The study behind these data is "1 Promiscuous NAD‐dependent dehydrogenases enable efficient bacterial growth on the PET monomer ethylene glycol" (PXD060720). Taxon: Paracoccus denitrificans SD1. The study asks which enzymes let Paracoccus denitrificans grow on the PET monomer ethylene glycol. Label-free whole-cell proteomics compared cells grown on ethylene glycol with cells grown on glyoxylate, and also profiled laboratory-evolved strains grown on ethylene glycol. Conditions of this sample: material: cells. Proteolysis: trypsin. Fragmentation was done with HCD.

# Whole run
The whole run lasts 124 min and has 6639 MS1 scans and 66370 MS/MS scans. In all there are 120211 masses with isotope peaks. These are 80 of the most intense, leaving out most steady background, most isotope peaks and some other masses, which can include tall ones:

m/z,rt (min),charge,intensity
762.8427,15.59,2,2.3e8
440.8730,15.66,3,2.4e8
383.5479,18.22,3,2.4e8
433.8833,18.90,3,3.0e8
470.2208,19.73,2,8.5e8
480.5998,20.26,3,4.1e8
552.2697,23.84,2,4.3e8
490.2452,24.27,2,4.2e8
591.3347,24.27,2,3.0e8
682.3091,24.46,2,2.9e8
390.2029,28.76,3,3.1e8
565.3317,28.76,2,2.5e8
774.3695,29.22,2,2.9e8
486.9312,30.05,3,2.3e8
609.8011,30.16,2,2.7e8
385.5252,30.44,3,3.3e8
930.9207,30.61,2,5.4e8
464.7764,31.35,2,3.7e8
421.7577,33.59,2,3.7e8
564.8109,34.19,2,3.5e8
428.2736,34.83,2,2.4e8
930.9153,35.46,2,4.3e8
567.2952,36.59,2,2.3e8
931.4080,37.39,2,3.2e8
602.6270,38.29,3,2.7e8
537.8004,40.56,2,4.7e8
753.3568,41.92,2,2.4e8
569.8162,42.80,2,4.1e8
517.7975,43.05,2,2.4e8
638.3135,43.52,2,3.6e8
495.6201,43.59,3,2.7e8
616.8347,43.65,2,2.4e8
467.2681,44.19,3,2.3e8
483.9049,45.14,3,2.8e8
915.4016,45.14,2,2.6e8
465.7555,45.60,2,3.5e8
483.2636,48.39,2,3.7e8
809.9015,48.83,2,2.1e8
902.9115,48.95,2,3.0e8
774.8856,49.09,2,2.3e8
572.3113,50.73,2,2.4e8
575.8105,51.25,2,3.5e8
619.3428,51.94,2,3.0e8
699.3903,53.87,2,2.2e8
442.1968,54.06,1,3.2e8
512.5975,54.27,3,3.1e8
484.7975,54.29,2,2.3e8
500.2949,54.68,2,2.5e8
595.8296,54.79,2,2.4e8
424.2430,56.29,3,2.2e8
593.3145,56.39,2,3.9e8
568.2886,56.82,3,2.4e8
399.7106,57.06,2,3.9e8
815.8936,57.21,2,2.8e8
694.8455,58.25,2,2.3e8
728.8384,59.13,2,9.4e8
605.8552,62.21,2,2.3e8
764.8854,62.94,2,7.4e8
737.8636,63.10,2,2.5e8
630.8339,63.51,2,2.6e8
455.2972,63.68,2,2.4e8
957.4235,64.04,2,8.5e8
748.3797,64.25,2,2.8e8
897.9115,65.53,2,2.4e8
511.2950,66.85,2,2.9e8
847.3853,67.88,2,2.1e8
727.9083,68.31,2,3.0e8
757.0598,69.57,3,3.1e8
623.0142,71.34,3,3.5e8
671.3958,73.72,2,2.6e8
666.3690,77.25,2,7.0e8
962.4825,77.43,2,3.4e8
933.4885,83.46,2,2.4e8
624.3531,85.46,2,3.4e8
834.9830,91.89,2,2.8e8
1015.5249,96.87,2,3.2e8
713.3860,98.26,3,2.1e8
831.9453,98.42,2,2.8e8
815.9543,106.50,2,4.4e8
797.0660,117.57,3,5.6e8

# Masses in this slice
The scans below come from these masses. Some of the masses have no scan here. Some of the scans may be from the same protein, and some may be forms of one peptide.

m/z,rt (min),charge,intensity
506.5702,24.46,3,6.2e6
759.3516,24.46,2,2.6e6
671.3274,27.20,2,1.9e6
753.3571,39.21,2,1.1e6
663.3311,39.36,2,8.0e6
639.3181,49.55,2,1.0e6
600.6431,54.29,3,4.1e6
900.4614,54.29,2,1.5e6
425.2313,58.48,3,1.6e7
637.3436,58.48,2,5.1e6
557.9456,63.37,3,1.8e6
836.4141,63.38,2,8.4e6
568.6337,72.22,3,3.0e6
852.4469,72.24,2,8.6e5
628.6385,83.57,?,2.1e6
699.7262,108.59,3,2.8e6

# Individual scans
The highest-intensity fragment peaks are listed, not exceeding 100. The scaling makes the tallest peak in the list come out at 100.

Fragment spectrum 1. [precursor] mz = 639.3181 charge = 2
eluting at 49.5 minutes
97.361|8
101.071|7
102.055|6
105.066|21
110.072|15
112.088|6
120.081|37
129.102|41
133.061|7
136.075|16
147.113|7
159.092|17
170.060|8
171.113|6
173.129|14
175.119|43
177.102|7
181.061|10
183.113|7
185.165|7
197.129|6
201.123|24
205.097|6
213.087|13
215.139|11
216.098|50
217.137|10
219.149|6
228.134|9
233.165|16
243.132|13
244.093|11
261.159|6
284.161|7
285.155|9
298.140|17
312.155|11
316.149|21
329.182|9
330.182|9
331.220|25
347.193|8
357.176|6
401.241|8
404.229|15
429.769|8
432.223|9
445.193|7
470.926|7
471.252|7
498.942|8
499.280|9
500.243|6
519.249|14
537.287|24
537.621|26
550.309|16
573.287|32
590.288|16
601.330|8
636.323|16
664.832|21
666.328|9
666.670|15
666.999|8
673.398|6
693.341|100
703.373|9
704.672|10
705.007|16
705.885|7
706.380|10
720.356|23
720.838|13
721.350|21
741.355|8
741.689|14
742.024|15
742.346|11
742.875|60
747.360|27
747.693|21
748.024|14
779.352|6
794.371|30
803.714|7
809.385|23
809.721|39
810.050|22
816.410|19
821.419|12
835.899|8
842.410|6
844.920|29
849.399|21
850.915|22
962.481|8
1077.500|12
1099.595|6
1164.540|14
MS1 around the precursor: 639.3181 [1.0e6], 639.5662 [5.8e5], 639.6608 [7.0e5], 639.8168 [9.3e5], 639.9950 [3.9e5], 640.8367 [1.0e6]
Annotation:
- y1+, 147.113
- y3+, 347.193
- y5+, 573.287
- y6+, 720.356
- y7+, 849.399
- y8+, 962.481
- y9+, 1077.500
- y10+, 1164.540
- b2+, 201.123
- b3+, 316.149
- y1-H2O+, 129.102
- y3-H2O+, 329.182
- b2-H2O+, 183.113
- b3-H2O+, 298.140
- a2+, 173.129
- imm(E), 102.055
- imm(F), 120.081
Proposed sequence: LSDIEFPEAEK
Match confidence: very strong
Source protein: Dyp-type peroxidase family (Pden_4014, A1B986)

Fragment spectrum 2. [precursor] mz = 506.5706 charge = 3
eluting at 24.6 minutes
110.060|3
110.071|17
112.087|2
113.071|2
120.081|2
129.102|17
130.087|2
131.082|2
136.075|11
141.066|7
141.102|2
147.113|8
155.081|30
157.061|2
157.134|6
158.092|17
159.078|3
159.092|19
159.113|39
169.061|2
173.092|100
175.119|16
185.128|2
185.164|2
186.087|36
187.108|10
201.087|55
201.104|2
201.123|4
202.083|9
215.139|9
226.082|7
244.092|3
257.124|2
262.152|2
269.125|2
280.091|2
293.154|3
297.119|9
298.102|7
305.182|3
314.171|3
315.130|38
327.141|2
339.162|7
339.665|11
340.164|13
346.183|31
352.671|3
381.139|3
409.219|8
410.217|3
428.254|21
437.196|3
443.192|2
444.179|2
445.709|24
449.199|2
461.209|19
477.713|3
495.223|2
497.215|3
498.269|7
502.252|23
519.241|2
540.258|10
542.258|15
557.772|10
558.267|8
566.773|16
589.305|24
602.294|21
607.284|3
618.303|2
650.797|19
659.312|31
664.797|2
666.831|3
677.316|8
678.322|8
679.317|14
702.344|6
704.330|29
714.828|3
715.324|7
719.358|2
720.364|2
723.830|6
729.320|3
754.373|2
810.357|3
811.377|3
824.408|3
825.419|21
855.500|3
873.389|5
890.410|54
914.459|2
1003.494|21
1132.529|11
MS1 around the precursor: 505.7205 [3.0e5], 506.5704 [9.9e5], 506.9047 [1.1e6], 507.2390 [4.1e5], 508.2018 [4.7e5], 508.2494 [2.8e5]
Annotation:
- y1+, 175.119
- y3+, 346.183
- y4+, 461.209
- y5+, 589.305
- y6+, 704.330
- y6++, 352.671
- y7+, 890.410
- y7++, 445.709
- y8+, 1003.494
- y8++, 502.252
- y9+, 1132.529
- y9++, 566.773
- y10++, 602.294
- y11++, 659.312
- y12++, 723.830
- b2+, 201.087
- b3+, 315.130
- y1-NH3+, 158.092
- y4-NH3+, 444.179
- y7-NH3+, 873.389
- y7-NH3++, 437.196
- y9-H2O++, 557.772
- y11-NH3++, 650.797
- y12-H2O++, 714.828
- y12-NH3++, 715.324
- b3-H2O+, 297.119
- b3-NH3+, 298.102
- a2+, 173.092
- internal NA, 186.087
- internal EN-H2O, 226.082
- internal EN, 244.092
- internal AEI, 314.171
- imm(R-NH3), 112.087
- imm(W), 159.092
Proposed sequence: AENAEIWDKDGNR
Match confidence: very strong
Source protein: 4-aminobutyrate aminotransferase apoenzyme (Pden_2338, A1B4I5)
Probably mixed in: GGSMHMFSR, charge 2, m/z 505.22; its peaks: b3+ 202.083, y2+ 262.152, y3+ 409.219, y4+ 540.258, y5+ 677.316

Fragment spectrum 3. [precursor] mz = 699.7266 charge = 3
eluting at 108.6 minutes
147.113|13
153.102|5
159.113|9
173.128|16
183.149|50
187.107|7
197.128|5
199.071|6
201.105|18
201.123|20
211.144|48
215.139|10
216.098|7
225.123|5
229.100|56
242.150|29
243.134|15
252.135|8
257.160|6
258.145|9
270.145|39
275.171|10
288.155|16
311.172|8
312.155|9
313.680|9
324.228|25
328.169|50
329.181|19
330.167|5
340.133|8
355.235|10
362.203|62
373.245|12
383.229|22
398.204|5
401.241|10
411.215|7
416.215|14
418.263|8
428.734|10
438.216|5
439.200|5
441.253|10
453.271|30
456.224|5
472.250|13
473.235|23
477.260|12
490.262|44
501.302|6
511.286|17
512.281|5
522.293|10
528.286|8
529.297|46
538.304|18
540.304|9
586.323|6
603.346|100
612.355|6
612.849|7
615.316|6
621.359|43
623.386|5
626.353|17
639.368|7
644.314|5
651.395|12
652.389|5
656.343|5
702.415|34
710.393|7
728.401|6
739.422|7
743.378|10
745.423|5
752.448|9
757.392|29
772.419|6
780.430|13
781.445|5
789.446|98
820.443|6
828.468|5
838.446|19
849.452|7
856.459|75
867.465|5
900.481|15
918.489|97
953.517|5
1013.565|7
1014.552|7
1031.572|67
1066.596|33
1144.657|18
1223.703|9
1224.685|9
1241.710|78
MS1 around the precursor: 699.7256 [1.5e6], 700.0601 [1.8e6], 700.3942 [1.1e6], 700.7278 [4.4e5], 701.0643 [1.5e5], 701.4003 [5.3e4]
Annotation: none made
Proposed sequence: unknown

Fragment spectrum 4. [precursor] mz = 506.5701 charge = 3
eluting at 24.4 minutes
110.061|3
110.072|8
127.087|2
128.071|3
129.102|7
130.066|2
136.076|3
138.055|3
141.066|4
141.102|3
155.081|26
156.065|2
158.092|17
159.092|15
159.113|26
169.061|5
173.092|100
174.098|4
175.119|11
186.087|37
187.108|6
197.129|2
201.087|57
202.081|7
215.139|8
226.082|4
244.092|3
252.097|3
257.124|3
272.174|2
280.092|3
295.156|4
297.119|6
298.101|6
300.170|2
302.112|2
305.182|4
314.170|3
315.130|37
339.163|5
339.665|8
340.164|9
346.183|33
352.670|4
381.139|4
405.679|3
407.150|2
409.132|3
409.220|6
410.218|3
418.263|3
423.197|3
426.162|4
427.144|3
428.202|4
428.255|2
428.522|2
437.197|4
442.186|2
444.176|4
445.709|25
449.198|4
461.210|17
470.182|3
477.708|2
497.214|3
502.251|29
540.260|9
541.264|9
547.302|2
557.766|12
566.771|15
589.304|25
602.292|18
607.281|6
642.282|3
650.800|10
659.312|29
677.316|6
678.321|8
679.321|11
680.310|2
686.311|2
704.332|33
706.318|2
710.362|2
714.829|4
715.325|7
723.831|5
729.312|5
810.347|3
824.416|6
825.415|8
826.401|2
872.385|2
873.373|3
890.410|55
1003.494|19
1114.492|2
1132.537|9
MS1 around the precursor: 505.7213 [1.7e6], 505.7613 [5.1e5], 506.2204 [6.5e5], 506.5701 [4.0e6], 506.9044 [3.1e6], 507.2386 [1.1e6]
Same precursor as scan 2 and at about the same time. Shared peaks include that scan's y7++, y8+, y8++, y9+, y9++, y10++, y11++ and y12++.
Annotation:
- y1+, 175.119
- y3+, 346.183
- y4+, 461.210
- y5+, 589.304
- y5++, 295.156
- y6+, 704.332
- y6++, 352.670
- y7+, 890.410
- y7++, 445.709
- y8+, 1003.494
- y8++, 502.251
- y9+, 1132.537
- y9++, 566.771
- y10++, 602.292
- y11++, 659.312
- y12++, 723.831
- b2+, 201.087
- b3+, 315.130
- y1-NH3+, 158.092
- y7-NH3++, 437.197
- y9-H2O++, 557.766
- y11-NH3++, 650.800
- y12-H2O++, 714.829
- y12-NH3++, 715.325
- b3-H2O+, 297.119
- b3-NH3+, 298.101
- a2+, 173.092
- internal NA, 186.087
- internal EN-H2O, 226.082
- internal EN, 244.092
- internal IW-CO, 272.174
- internal IW, 300.170
- internal WD, 302.112
- internal AEI, 314.170
- internal ENAE, 444.176
- imm(W), 159.092
- a2+ iso1, 174.098
Proposed sequence: AENAEIWDKDGNR
Match confidence: very strong
Source protein: 4-aminobutyrate aminotransferase apoenzyme (Pden_2338, A1B4I5)
Probably mixed in: GGSMHMFSR, charge 2, m/z 505.22; its peaks: b3+ 202.081, y3+ 409.220, b5+ 470.182, y4+ 540.260, y5+ 677.316

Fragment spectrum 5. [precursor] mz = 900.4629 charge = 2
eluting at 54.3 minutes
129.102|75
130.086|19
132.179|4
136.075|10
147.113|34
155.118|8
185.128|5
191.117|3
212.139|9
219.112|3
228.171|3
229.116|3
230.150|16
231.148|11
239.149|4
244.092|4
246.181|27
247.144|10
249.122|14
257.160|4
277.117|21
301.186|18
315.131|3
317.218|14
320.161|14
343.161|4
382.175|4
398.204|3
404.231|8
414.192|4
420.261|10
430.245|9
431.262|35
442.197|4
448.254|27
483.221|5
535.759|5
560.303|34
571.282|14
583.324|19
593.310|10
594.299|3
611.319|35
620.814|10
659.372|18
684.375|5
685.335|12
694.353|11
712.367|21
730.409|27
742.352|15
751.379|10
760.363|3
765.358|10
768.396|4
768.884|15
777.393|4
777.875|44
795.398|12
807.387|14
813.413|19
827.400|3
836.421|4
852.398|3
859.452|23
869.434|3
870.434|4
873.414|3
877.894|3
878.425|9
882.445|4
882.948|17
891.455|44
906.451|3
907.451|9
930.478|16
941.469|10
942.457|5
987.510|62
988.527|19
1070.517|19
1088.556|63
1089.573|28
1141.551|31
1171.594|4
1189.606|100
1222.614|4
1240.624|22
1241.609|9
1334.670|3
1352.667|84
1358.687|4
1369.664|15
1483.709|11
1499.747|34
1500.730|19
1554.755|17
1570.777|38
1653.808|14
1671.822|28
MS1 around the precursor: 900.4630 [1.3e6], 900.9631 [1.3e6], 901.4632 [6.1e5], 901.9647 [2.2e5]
Annotation:
- y1+, 147.113
- y2+, 246.181
- y3+, 317.218
- y4+, 431.262
- y5+, 560.303
- y6+, 659.372
- y7+, 730.409
- y8+, 859.452
- y9+, 930.478
- y10+, 987.510
- y11+, 1088.556
- y12+, 1189.606
- y13+, 1352.667
- y14+, 1499.747
- y15+, 1570.777
- y16+, 1671.822
- y16++, 836.421
- b2+, 230.150
- b3+, 301.186
- b4+, 448.254
- b5+, 611.319
- b6+, 712.367
- b7+, 813.413
- b8+, 870.434
- b9+, 941.469
- b10+, 1070.517
- b10++, 535.759
- b11+, 1141.551
- b11++, 571.282
- b12+, 1240.624
- b12++, 620.814
- b13+, 1369.664
- b13++, 685.335
- b14+, 1483.709
- b14++, 742.352
- b15+, 1554.755
- b15++, 777.875
- b16+, 1653.808
- b16++, 827.400
- y1-H2O+, 129.102
- y1-NH3+, 130.086
- y2-H2O+, 228.171
- y12-H2O+, 1171.594
- y13-H2O+, 1334.670
- b2-H2O+, 212.139
- b4-H2O+, 430.245
- b5-H2O+, 593.310
- b5-NH3+, 594.299
- b6-H2O+, 694.353
- b7-H2O+, 795.398
- b12-H2O+, 1222.614
- a4+, 420.261
- a5+, 583.324
- a6+, 684.375
- p-H2O++, 891.455
- internal AF-CO, 191.117
- internal AF, 219.112
- internal VE, 229.116
- internal EN, 244.092
- internal ENA, 315.131
- internal TAF, 320.161
- internal VEN, 343.161
- internal AFY, 382.175
- internal TAFY, 483.221
- imm(Y), 136.075
Proposed sequence: KTAFYTTGAEAVENAVK
Match confidence: very strong
Source protein: 4-aminobutyrate aminotransferase apoenzyme (Pden_2338, A1B4I5)

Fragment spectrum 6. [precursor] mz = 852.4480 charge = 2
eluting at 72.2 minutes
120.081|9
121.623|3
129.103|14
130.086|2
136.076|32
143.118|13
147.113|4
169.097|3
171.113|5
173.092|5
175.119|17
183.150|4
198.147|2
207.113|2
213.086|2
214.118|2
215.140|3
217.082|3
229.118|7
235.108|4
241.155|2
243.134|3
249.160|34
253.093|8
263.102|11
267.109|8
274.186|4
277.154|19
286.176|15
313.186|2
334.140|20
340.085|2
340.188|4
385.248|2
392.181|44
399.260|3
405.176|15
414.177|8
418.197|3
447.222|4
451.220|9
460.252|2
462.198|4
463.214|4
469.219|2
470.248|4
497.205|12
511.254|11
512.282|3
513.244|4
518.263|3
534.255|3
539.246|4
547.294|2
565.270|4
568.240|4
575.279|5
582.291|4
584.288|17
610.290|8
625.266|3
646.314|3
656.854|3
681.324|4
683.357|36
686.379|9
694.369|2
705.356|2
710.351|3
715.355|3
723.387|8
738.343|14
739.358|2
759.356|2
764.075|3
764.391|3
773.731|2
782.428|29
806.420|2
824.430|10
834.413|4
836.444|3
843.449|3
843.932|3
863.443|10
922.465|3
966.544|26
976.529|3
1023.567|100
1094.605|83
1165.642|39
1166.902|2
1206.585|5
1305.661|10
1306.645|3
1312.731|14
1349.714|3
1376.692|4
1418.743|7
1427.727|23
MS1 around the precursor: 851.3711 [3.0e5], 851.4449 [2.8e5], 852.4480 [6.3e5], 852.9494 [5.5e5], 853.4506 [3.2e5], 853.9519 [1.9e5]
Annotation:
- y1+, 175.119
- y4+, 470.248
- y5+, 584.288
- y6+, 683.357
- y7+, 782.428
- y9+, 966.544
- y10+, 1023.567
- y10++, 512.282
- y11+, 1094.605
- y12+, 1165.642
- y13++, 656.854
- y14+, 1427.727
- b2+, 277.154
- b3+, 392.181
- b4+, 539.246
- b5+, 610.290
- b6+, 681.324
- b7+, 738.343
- b9+, 922.465
- y8-NH3+, 836.444
- y14-H2O++, 705.356
- a2+, 249.160
- a4+, 511.254
- a5+, 582.291
- a7+, 710.351
- p-H2O++, 843.449
- p-NH3++, 843.932
- internal GI-CO, 143.118
- internal GI, 171.113
- internal VN, 214.118
- internal ID, 229.118
- internal DF-CO, 235.108
- internal DF, 263.102
- internal VVN, 313.186
- internal DFA, 334.140
- internal DFAA, 405.176
- internal IDFA, 447.222
- imm(F), 120.081
- imm(Y), 136.076
Proposed sequence: YIDFAAGIAVVNTGHR
Match confidence: very strong
Source protein: 4-aminobutyrate aminotransferase apoenzyme (Pden_2338, A1B4I5)

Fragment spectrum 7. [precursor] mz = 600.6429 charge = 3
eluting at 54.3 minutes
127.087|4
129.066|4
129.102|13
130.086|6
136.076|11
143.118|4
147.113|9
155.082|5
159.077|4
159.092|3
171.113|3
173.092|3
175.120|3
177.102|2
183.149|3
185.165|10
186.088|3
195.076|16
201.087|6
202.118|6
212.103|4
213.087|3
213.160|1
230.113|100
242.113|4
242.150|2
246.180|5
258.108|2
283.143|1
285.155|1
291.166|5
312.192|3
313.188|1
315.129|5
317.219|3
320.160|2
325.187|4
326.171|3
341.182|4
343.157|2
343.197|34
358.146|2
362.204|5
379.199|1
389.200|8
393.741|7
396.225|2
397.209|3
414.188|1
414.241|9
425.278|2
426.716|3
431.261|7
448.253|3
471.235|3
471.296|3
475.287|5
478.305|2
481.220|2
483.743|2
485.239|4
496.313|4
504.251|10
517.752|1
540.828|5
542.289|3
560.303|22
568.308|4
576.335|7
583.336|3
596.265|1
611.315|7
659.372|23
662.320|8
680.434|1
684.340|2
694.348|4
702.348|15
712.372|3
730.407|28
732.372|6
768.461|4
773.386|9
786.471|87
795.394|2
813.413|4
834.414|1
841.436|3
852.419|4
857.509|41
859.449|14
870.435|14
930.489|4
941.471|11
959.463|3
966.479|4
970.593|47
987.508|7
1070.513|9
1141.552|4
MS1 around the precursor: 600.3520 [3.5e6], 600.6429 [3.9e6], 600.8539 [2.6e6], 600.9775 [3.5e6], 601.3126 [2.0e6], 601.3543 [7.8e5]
Same neutral mass as scan 5, in a different charge state and at about the same time. Recurring here: that scan's y3+, y4+, y5+, y6+, y7+, y8+, y9+ and y10+.
Annotation:
- y1+, 147.113
- y2+, 246.180
- y3+, 317.219
- y4+, 431.261
- y5+, 560.303
- y6+, 659.372
- y7+, 730.407
- y8+, 859.449
- y9+, 930.489
- y10+, 987.508
- b4+, 448.253
- b5+, 611.315
- b6+, 712.372
- b7+, 813.413
- b8+, 870.435
- b9+, 941.471
- b9++, 471.235
- b10+, 1070.513
- b11+, 1141.552
- y1-H2O+, 129.102
- y1-NH3+, 130.086
- y5-H2O+, 542.289
- y8-H2O+, 841.436
- b6-H2O+, 694.348
- b7-H2O+, 795.394
- b8-H2O+, 852.419
- b8-H2O++, 426.716
- internal TGA-H2O, 212.103
- internal TGA, 230.113
- internal GAE, 258.108
- internal NAV, 285.155
- internal ENA, 315.129
- internal TAF, 320.160
- imm(Y), 136.076
Proposed sequence: KTAFYTTGAEAVENAVK
Match confidence: very strong
Source protein: 4-aminobutyrate aminotransferase apoenzyme (Pden_2338, A1B4I5)

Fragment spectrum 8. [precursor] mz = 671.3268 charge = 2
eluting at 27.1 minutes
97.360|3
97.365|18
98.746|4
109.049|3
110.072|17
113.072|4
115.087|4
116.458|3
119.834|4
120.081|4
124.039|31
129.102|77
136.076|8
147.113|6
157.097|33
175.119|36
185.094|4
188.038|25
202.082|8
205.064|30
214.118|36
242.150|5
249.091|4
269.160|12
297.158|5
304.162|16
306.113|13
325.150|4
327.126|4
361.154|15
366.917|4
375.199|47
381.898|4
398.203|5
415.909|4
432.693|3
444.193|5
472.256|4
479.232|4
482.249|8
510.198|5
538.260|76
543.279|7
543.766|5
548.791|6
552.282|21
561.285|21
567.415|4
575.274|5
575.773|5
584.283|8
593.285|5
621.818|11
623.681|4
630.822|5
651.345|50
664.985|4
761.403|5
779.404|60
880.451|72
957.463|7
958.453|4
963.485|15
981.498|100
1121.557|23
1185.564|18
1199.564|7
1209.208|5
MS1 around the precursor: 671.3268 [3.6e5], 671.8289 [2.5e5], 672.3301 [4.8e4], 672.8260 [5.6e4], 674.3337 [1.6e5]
Annotation:
- y1+, 175.119
- y2+, 304.162
- y3+, 375.199
- y4+, 538.260
- y5+, 651.345
- y6+, 779.404
- y7+, 880.451
- y8+, 981.498
- y10+, 1185.564
- y10++, 593.285
- b2+, 157.097
- b3+, 214.118
- b4+, 361.154
- y8-H2O+, 963.485
- y8-H2O++, 482.249
- y10-CH4SO+, 1121.557
- y10-CH4SO++, 561.285
- y10-H2O++, 584.283
- b4-CH4SO+, 297.158
- b5-CH4SO+, 398.203
- b5-H2O+, 444.193
- a2+, 129.102
- internal GM(+15.99), 205.064
- internal QI, 242.150
- internal M(+15.99)T, 249.091
- internal GM(+15.99)T, 306.113
- imm(Y), 136.076
Proposed sequence: GVGM(+15.99)TTQIYAER
Match confidence: very strong
Source protein: 4-aminobutyrate aminotransferase apoenzyme (Pden_2338, A1B4I5)

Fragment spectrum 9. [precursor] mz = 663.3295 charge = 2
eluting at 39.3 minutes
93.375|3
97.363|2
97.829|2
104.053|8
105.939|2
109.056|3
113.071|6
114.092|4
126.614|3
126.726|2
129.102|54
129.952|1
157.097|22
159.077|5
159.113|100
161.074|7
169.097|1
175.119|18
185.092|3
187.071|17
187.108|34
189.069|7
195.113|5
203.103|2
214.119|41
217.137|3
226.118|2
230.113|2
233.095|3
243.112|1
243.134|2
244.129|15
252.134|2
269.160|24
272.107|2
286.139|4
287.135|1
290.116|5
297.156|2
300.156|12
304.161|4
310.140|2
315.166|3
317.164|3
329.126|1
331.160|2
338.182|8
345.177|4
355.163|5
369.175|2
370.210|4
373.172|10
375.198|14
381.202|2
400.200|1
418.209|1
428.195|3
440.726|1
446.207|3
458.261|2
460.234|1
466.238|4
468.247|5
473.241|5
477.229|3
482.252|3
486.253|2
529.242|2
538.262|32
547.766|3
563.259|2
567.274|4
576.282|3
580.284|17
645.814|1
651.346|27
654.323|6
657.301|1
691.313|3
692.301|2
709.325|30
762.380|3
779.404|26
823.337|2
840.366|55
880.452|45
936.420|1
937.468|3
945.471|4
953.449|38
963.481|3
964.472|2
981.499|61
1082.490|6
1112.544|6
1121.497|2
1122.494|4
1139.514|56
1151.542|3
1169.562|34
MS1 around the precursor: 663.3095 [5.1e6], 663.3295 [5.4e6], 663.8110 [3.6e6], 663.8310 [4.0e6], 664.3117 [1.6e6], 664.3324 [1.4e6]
Against scan 8, this peptide measures about 15.99 Da lighter. Shared peaks include scan 8's y1+, y2+, y3+, y4+, y5+, y6+, y7+ and y8+. Shifted by that mass: scan 8's y10+ to 1169.562.
Annotation:
- y1+, 175.119
- y2+, 304.161
- y3+, 375.198
- y4+, 538.262
- y5+, 651.346
- y6+, 779.404
- y7+, 880.452
- y7++, 440.726
- y8+, 981.499
- y9+, 1112.544
- y10+, 1169.562
- b2+, 157.097
- b3+, 214.119
- b5+, 446.207
- b11+, 1151.542
- y2-NH3+, 287.135
- y6-NH3+, 762.380
- y6-H2O++, 381.202
- y8-H2O+, 963.481
- y8-NH3+, 964.472
- y8-H2O++, 482.252
- y9-H2O++, 547.766
- y10-H2O++, 576.282
- b5-H2O+, 428.195
- b6-H2O+, 529.242
- b7-H2O+, 657.301
- a2+, 129.102
- a5+, 418.209
- p-H2O++, 654.323
- internal GM-CO, 161.074
- internal TT-H2O, 185.092
- internal GM, 189.069
- internal TT, 203.103
- internal TQ, 230.113
- internal MT, 233.095
- internal GMT-H2O, 272.107
- internal GMT, 290.116
- internal TTQ, 331.160
- imm(M), 104.053
Proposed sequence: GVGMTTQIYAER
Match confidence: very strong
Source protein: 4-aminobutyrate aminotransferase apoenzyme (Pden_2338, A1B4I5)
Probably mixed in: SVGELMENQYR, charge 2, m/z 663.31; its peaks: b2+ 187.108, b3+ 244.129, y2+ 338.182, b4+ 373.172, y3+ 466.238, b5+ 486.253, y4+ 580.284, y5+ 709.325, y6+ 840.366, y7+ 953.449, y8+ 1082.490, y9+ 1139.514

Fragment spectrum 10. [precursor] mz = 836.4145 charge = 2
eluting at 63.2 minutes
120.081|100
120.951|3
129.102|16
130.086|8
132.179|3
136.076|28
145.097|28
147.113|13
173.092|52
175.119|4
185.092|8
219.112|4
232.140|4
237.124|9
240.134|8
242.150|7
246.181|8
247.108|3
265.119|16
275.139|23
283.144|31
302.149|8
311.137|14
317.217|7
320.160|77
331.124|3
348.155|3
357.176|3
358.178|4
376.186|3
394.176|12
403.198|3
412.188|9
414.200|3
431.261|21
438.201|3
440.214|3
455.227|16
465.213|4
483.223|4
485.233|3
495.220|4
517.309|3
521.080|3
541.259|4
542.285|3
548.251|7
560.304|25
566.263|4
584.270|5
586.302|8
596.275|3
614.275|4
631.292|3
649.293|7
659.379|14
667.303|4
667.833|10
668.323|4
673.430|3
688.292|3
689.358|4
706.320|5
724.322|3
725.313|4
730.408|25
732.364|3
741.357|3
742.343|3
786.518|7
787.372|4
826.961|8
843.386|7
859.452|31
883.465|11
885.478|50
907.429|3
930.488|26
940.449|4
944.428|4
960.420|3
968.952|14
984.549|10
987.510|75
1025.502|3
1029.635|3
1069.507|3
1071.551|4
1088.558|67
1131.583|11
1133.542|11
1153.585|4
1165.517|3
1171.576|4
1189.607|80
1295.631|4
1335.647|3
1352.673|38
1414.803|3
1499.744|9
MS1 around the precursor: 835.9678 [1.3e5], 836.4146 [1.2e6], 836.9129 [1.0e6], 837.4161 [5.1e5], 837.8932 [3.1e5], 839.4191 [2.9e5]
Against scan 7, the neutral mass is about 128.09 Da lighter. Recurring here: that scan's y2+, y3+, y4+, y5+, y7+, y8+, y9+ and y10+. Moved by the same mass: scan 7's b4+ to 320.160 (b3+ here), b5+ to 483.223 (b4+ here), b6+ to 584.270 (b5+ here), b8+ to 742.343 (b7+ here).
Annotation:
- y1+, 147.113
- y2+, 246.181
- y3+, 317.217
- y4+, 431.261
- y5+, 560.304
- y7+, 730.408
- y8+, 859.452
- y9+, 930.488
- y10+, 987.510
- y11+, 1088.558
- y12+, 1189.607
- y13+, 1352.673
- y14+, 1499.744
- b2+, 173.092
- b3+, 320.160
- b4+, 483.223
- b5+, 584.270
- b7+, 742.343
- y1-H2O+, 129.102
- y1-NH3+, 130.086
- y12-H2O++, 586.302
- y13-NH3+, 1335.647
- y13-H2O++, 667.833
- y13-NH3++, 668.323
- b3-H2O+, 302.149
- b4-H2O+, 465.213
- b5-H2O+, 566.263
- b6-H2O+, 667.303
- a2+, 145.097
- a4+, 455.227
- internal AF, 219.112
- internal YT-CO, 237.124
- internal YT-H2O, 247.108
- internal YT, 265.119
- internal FY-CO, 283.144
- internal FY, 311.137
- internal FYT-H2O, 394.176
- internal FYT, 412.188
- internal AVEN, 414.200
- imm(F), 120.081
- imm(Y), 136.076
Proposed sequence: TAFYTTGAEAVENAVK
Match confidence: very strong
Source protein: 4-aminobutyrate aminotransferase apoenzyme (Pden_2338, A1B4I5)

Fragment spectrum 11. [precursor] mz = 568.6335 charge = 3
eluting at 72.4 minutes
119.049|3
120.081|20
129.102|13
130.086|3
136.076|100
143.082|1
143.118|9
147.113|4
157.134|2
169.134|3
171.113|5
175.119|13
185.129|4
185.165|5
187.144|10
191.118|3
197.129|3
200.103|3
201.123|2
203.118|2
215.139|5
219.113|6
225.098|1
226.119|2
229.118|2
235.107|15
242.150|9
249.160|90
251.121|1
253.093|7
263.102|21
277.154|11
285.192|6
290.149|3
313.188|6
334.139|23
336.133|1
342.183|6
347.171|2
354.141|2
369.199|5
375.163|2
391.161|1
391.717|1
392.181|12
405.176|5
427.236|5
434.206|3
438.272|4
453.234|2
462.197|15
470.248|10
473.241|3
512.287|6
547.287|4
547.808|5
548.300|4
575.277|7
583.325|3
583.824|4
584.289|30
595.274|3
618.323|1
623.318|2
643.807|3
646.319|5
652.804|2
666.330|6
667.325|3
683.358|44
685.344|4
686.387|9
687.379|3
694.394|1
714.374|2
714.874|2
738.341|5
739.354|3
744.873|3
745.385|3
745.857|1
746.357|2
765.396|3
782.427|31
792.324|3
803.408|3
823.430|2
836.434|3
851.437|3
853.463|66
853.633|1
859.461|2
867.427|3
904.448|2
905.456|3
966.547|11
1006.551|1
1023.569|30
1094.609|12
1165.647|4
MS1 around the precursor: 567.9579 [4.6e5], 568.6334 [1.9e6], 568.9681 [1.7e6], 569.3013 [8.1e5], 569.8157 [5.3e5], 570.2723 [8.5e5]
Same neutral mass as scan 6, in a different charge state and at about the same time. The peaks in common include that scan's y5+, y6+, y7+, y9+, y10+, y10++, y11+ and y12+.
Annotation:
- y1+, 175.119
- y3+, 369.199
- y4+, 470.248
- y5+, 584.289
- y6+, 683.358
- y6++, 342.183
- y7+, 782.427
- y7++, 391.717
- y8+, 853.463
- y8++, 427.236
- y9+, 966.547
- y10+, 1023.569
- y10++, 512.287
- y11+, 1094.609
- y11++, 547.808
- y12+, 1165.647
- y12++, 583.325
- y14++, 714.374
- b2+, 277.154
- b3+, 392.181
- b7+, 738.341
- b8+, 851.437
- b15++, 765.396
- y6-NH3+, 666.330
- y8-NH3+, 836.434
- y10-NH3+, 1006.551
- b9-H2O+, 904.448
- a2+, 249.160
- a8+, 823.430
- internal AA, 143.082
- internal GI-CO, 143.118
- internal IA-CO, 157.134
- internal GI, 171.113
- internal IA, 185.129
- internal FA-CO, 191.118
- internal AAG, 200.103
- internal ID-CO, 201.123
- internal FA, 219.113
- internal ID, 229.118
- internal DF-CO, 235.107
- internal AGI, 242.150
- internal DF, 263.102
- internal FAA, 290.149
- internal VVN, 313.188
- internal DFA, 334.139
- internal FAAG, 347.171
- internal DFAA, 405.176
- imm(F), 120.081
- imm(Y), 136.076
- y12++ iso1, 583.824
- y14++ iso1, 714.874
Proposed sequence: YIDFAAGIAVVNTGHR
Match confidence: very strong
Source protein: 4-aminobutyrate aminotransferase apoenzyme (Pden_2338, A1B4I5)

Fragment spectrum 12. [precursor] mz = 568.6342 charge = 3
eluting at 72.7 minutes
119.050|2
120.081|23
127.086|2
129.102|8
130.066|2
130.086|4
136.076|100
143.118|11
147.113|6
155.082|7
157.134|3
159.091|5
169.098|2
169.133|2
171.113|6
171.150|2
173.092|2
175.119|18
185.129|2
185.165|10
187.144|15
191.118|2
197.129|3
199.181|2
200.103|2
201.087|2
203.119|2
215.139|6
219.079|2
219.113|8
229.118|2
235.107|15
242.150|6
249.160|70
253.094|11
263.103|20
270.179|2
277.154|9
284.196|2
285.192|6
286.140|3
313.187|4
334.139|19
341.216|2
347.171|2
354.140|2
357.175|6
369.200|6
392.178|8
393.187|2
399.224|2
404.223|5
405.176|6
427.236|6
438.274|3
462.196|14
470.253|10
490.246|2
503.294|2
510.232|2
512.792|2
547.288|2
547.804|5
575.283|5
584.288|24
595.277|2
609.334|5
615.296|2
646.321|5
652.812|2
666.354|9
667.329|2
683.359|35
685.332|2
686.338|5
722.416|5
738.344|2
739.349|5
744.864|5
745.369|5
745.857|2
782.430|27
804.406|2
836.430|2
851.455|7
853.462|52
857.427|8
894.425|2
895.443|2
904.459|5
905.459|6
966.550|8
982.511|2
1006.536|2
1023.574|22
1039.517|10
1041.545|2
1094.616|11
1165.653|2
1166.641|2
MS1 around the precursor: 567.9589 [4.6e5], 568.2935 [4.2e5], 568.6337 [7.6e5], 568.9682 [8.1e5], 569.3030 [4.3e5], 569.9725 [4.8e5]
Same neutral mass as scan 6, in a different charge state. Shared peaks include scan 6's y4+, y5+, y6+, y7+, y9+, y10+, y11+ and y12+.
Annotation:
- y1+, 175.119
- y3+, 369.200
- y4+, 470.253
- y5+, 584.288
- y6+, 683.359
- y7+, 782.430
- y8+, 853.462
- y8++, 427.236
- y9+, 966.550
- y10+, 1023.574
- y11+, 1094.616
- y11++, 547.804
- y12+, 1165.653
- b2+, 277.154
- b3+, 392.178
- b7+, 738.344
- y8-NH3+, 836.430
- y10-NH3+, 1006.536
- b9-H2O+, 904.459
- a2+, 249.160
- internal GI-CO, 143.118
- internal IA-CO, 157.134
- internal GI, 171.113
- internal IA, 185.129
- internal FA-CO, 191.118
- internal AAG, 200.103
- internal FA, 219.113
- internal ID, 229.118
- internal DF-CO, 235.107
- internal AGI, 242.150
- internal DF, 263.103
- internal IAV, 284.196
- internal VVN, 313.187
- internal DFA, 334.139
- internal GIAV, 341.216
- internal FAAG, 347.171
- internal DFAA, 405.176
- imm(F), 120.081
- imm(Y), 136.076
Proposed sequence: YIDFAAGIAVVNTGHR
Match confidence: very strong
Source protein: 4-aminobutyrate aminotransferase apoenzyme (Pden_2338, A1B4I5)

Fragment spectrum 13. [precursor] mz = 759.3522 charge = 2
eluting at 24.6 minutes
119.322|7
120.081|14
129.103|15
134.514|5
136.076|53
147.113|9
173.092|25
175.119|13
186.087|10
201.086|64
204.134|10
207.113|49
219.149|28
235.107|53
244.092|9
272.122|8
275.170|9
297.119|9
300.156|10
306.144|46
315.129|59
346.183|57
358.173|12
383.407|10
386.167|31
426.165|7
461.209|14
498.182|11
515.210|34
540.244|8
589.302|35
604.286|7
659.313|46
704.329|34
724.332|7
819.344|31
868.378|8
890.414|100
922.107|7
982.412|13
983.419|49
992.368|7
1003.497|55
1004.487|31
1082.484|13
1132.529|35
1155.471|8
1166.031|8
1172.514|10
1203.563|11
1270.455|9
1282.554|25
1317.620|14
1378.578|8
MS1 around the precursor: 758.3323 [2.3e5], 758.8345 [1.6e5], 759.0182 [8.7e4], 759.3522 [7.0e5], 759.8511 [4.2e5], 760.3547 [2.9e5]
The same neutral mass as scan 2, at another charge and at about the same time. Shared peaks include that scan's y3+, y4+, y5+, y6+, y7+, y8+, y9+ and y11++.
Annotation:
- y1+, 175.119
- y3+, 346.183
- y4+, 461.209
- y5+, 589.302
- y6+, 704.329
- y7+, 890.414
- y8+, 1003.497
- y9+, 1132.529
- y10+, 1203.563
- y11+, 1317.620
- y11++, 659.313
- b2+, 201.086
- b3+, 315.129
- b4+, 386.167
- b5+, 515.210
- b10+, 1172.514
- b3-H2O+, 297.119
- b5-NH3+, 498.182
- a2+, 173.092
- a4+, 358.173
- internal NA, 186.087
- internal EN, 244.092
Proposed sequence: AENAEIWDKDGNR
Match confidence: very strong
Source protein: 4-aminobutyrate aminotransferase apoenzyme (Pden_2338, A1B4I5)

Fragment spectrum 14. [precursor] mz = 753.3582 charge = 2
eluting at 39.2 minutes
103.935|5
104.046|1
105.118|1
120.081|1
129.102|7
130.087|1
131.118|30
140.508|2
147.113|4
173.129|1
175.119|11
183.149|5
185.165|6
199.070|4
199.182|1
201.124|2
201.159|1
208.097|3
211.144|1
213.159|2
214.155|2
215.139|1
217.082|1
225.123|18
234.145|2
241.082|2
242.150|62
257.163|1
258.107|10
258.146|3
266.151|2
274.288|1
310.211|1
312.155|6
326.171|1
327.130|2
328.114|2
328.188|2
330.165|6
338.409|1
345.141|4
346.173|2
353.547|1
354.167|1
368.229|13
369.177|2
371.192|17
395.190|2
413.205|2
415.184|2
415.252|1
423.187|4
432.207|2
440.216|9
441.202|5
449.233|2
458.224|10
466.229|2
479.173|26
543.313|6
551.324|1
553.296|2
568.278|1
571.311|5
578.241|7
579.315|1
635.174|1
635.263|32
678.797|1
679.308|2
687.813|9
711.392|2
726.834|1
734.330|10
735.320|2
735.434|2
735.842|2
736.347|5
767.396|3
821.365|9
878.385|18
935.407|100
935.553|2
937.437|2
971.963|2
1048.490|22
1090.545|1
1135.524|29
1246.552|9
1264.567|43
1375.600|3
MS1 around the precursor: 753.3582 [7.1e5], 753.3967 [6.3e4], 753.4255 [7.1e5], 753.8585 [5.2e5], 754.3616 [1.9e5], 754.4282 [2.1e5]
Annotation: none made
Proposed sequence: none found

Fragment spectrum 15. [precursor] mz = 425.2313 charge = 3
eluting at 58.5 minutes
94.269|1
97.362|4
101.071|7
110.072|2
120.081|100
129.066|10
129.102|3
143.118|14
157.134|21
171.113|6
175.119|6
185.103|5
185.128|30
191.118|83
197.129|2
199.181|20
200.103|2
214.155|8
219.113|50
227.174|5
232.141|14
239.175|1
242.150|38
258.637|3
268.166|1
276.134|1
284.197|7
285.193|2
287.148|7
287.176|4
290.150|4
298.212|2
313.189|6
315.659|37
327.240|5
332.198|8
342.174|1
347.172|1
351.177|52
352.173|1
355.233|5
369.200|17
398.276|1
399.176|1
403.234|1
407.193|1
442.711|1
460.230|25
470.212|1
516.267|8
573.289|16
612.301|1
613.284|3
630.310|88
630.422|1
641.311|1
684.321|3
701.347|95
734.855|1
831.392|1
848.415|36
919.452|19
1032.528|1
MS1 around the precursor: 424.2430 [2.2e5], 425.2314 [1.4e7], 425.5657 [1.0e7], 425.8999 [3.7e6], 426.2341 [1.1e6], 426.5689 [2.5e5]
Annotation:
- y1+, 175.119
- y2+, 232.141
- y3+, 369.200
- y3++, 185.103
- y4+, 516.267
- y4++, 258.637
- y5+, 573.289
- y5++, 287.148
- y6+, 630.310
- y6++, 315.659
- y7+, 701.347
- y7++, 351.177
- y8+, 848.415
- y9+, 919.452
- y9++, 460.230
- y10+, 1032.528
- b2+, 129.066
- b3+, 242.150
- b4+, 355.233
- y3-NH3+, 352.173
- y6-NH3+, 613.284
- y7-NH3+, 684.321
- y8-NH3+, 831.392
- a2+, 101.071
- a3+, 214.155
- a4+, 327.240
- internal GI-CO, 143.118
- internal IA-CO, 157.134
- internal GI, 171.113
- internal IA, 185.128
- internal AF-CO, 191.118
- internal II-CO, 199.181
- internal AF, 219.113
- internal II, 227.174
- internal FAG, 276.134
- internal GII, 284.197
- internal AFA, 290.150
- internal IIA, 298.212
- internal IAF, 332.198
- internal AFAG, 347.172
- internal GGFH, 399.176
- internal IAFA, 403.234
- imm(H), 110.072
- imm(F), 120.081
Proposed sequence: AGIIAFAGGFHGR
Match confidence: very strong
Source protein: 4-aminobutyrate aminotransferase apoenzyme (Pden_2338, A1B4I5)

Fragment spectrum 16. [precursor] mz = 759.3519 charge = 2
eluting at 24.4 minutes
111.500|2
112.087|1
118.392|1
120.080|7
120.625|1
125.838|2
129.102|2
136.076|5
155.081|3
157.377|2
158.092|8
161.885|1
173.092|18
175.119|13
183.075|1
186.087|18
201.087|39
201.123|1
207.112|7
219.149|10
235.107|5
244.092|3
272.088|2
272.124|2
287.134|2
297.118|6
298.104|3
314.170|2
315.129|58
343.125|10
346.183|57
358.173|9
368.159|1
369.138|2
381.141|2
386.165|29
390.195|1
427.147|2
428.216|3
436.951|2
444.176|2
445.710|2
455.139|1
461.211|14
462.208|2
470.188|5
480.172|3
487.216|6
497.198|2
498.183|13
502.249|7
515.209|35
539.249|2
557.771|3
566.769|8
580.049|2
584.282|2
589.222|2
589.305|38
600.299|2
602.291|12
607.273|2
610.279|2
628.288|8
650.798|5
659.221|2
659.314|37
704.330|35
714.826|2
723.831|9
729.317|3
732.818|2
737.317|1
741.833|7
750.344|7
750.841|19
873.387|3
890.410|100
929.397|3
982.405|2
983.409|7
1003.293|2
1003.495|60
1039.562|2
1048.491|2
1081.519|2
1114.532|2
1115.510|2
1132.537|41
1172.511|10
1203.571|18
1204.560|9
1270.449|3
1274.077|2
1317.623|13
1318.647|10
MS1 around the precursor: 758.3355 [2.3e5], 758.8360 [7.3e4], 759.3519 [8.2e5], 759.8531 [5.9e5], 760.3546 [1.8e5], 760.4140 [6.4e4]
Same precursor as scan 13 and at about the same time. The peaks in common include scan 13's y5+, y6+, y7+, y8+, y9+, y10+, y11+ and y11++.
Annotation:
- y1+, 175.119
- y3+, 346.183
- y4+, 461.211
- y5+, 589.305
- y6+, 704.330
- y7+, 890.410
- y7++, 445.710
- y8+, 1003.495
- y8++, 502.249
- y9+, 1132.537
- y9++, 566.769
- y10+, 1203.571
- y10++, 602.291
- y11+, 1317.623
- y11++, 659.314
- y12++, 723.831
- b2+, 201.087
- b3+, 315.129
- b4+, 386.165
- b5+, 515.209
- b6+, 628.288
- b8+, 929.397
- b10+, 1172.511
- y1-NH3+, 158.092
- y7-NH3+, 873.387
- y9-H2O+, 1114.532
- y9-NH3+, 1115.510
- y9-H2O++, 557.771
- y11-NH3++, 650.798
- y12-H2O++, 714.826
- b2-H2O+, 183.075
- b3-H2O+, 297.118
- b3-NH3+, 298.104
- b4-H2O+, 368.159
- b4-NH3+, 369.138
- b5-H2O+, 497.198
- b5-NH3+, 498.183
- b6-H2O+, 610.279
- a2+, 173.092
- a3+, 287.134
- a4+, 358.173
- a5+, 487.216
- a6+, 600.299
- p-H2O++, 750.344
- p-NH3++, 750.841
- internal NA, 186.087
- internal EN, 244.092
- internal AEI, 314.170
- internal NAEI, 428.216
- imm(R-NH3), 112.087
Proposed sequence: AENAEIWDKDGNR
Match confidence: very strong
Source protein: 4-aminobutyrate aminotransferase apoenzyme (Pden_2338, A1B4I5)

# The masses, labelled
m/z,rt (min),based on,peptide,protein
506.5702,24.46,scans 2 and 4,AENAEIWDKDGNR,4-aminobutyrate aminotransferase apoenzyme (A1B4I5)
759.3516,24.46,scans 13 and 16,AENAEIWDKDGNR,4-aminobutyrate aminotransferase apoenzyme (A1B4I5)
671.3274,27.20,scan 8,GVGM(+15.99)TTQIYAER,4-aminobutyrate aminotransferase apoenzyme (A1B4I5)
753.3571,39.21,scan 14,unassigned,-
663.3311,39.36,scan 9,GVGMTTQIYAER,4-aminobutyrate aminotransferase apoenzyme (A1B4I5)
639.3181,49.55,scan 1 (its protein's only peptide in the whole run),LSDIEFPEAEK,Dyp-type peroxidase family (A1B986) (rests on one peptide)
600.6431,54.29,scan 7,KTAFYTTGAEAVENAVK,4-aminobutyrate aminotransferase apoenzyme (A1B4I5)
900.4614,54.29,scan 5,KTAFYTTGAEAVENAVK,4-aminobutyrate aminotransferase apoenzyme (A1B4I5)
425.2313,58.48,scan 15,AGIIAFAGGFHGR,4-aminobutyrate aminotransferase apoenzyme (A1B4I5)
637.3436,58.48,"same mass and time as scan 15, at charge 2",AGIIAFAGGFHGR,4-aminobutyrate aminotransferase apoenzyme (A1B4I5)
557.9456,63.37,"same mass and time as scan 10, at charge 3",TAFYTTGAEAVENAVK,4-aminobutyrate aminotransferase apoenzyme (A1B4I5)
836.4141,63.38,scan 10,TAFYTTGAEAVENAVK,4-aminobutyrate aminotransferase apoenzyme (A1B4I5)
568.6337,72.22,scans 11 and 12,YIDFAAGIAVVNTGHR,4-aminobutyrate aminotransferase apoenzyme (A1B4I5)
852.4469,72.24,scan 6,YIDFAAGIAVVNTGHR,4-aminobutyrate aminotransferase apoenzyme (A1B4I5)
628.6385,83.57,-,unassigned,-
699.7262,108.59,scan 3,unassigned,-

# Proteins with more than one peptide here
- Scans 2, 4, 5, 6, 7, 8, 9, 10, 11, 12, 13, 15 and 16: 6 peptides of 4-aminobutyrate aminotransferase apoenzyme (Pden_2338, A1B4I5). These scans cover residues 15-55, 101-117 and 126-138 of its 422 residues.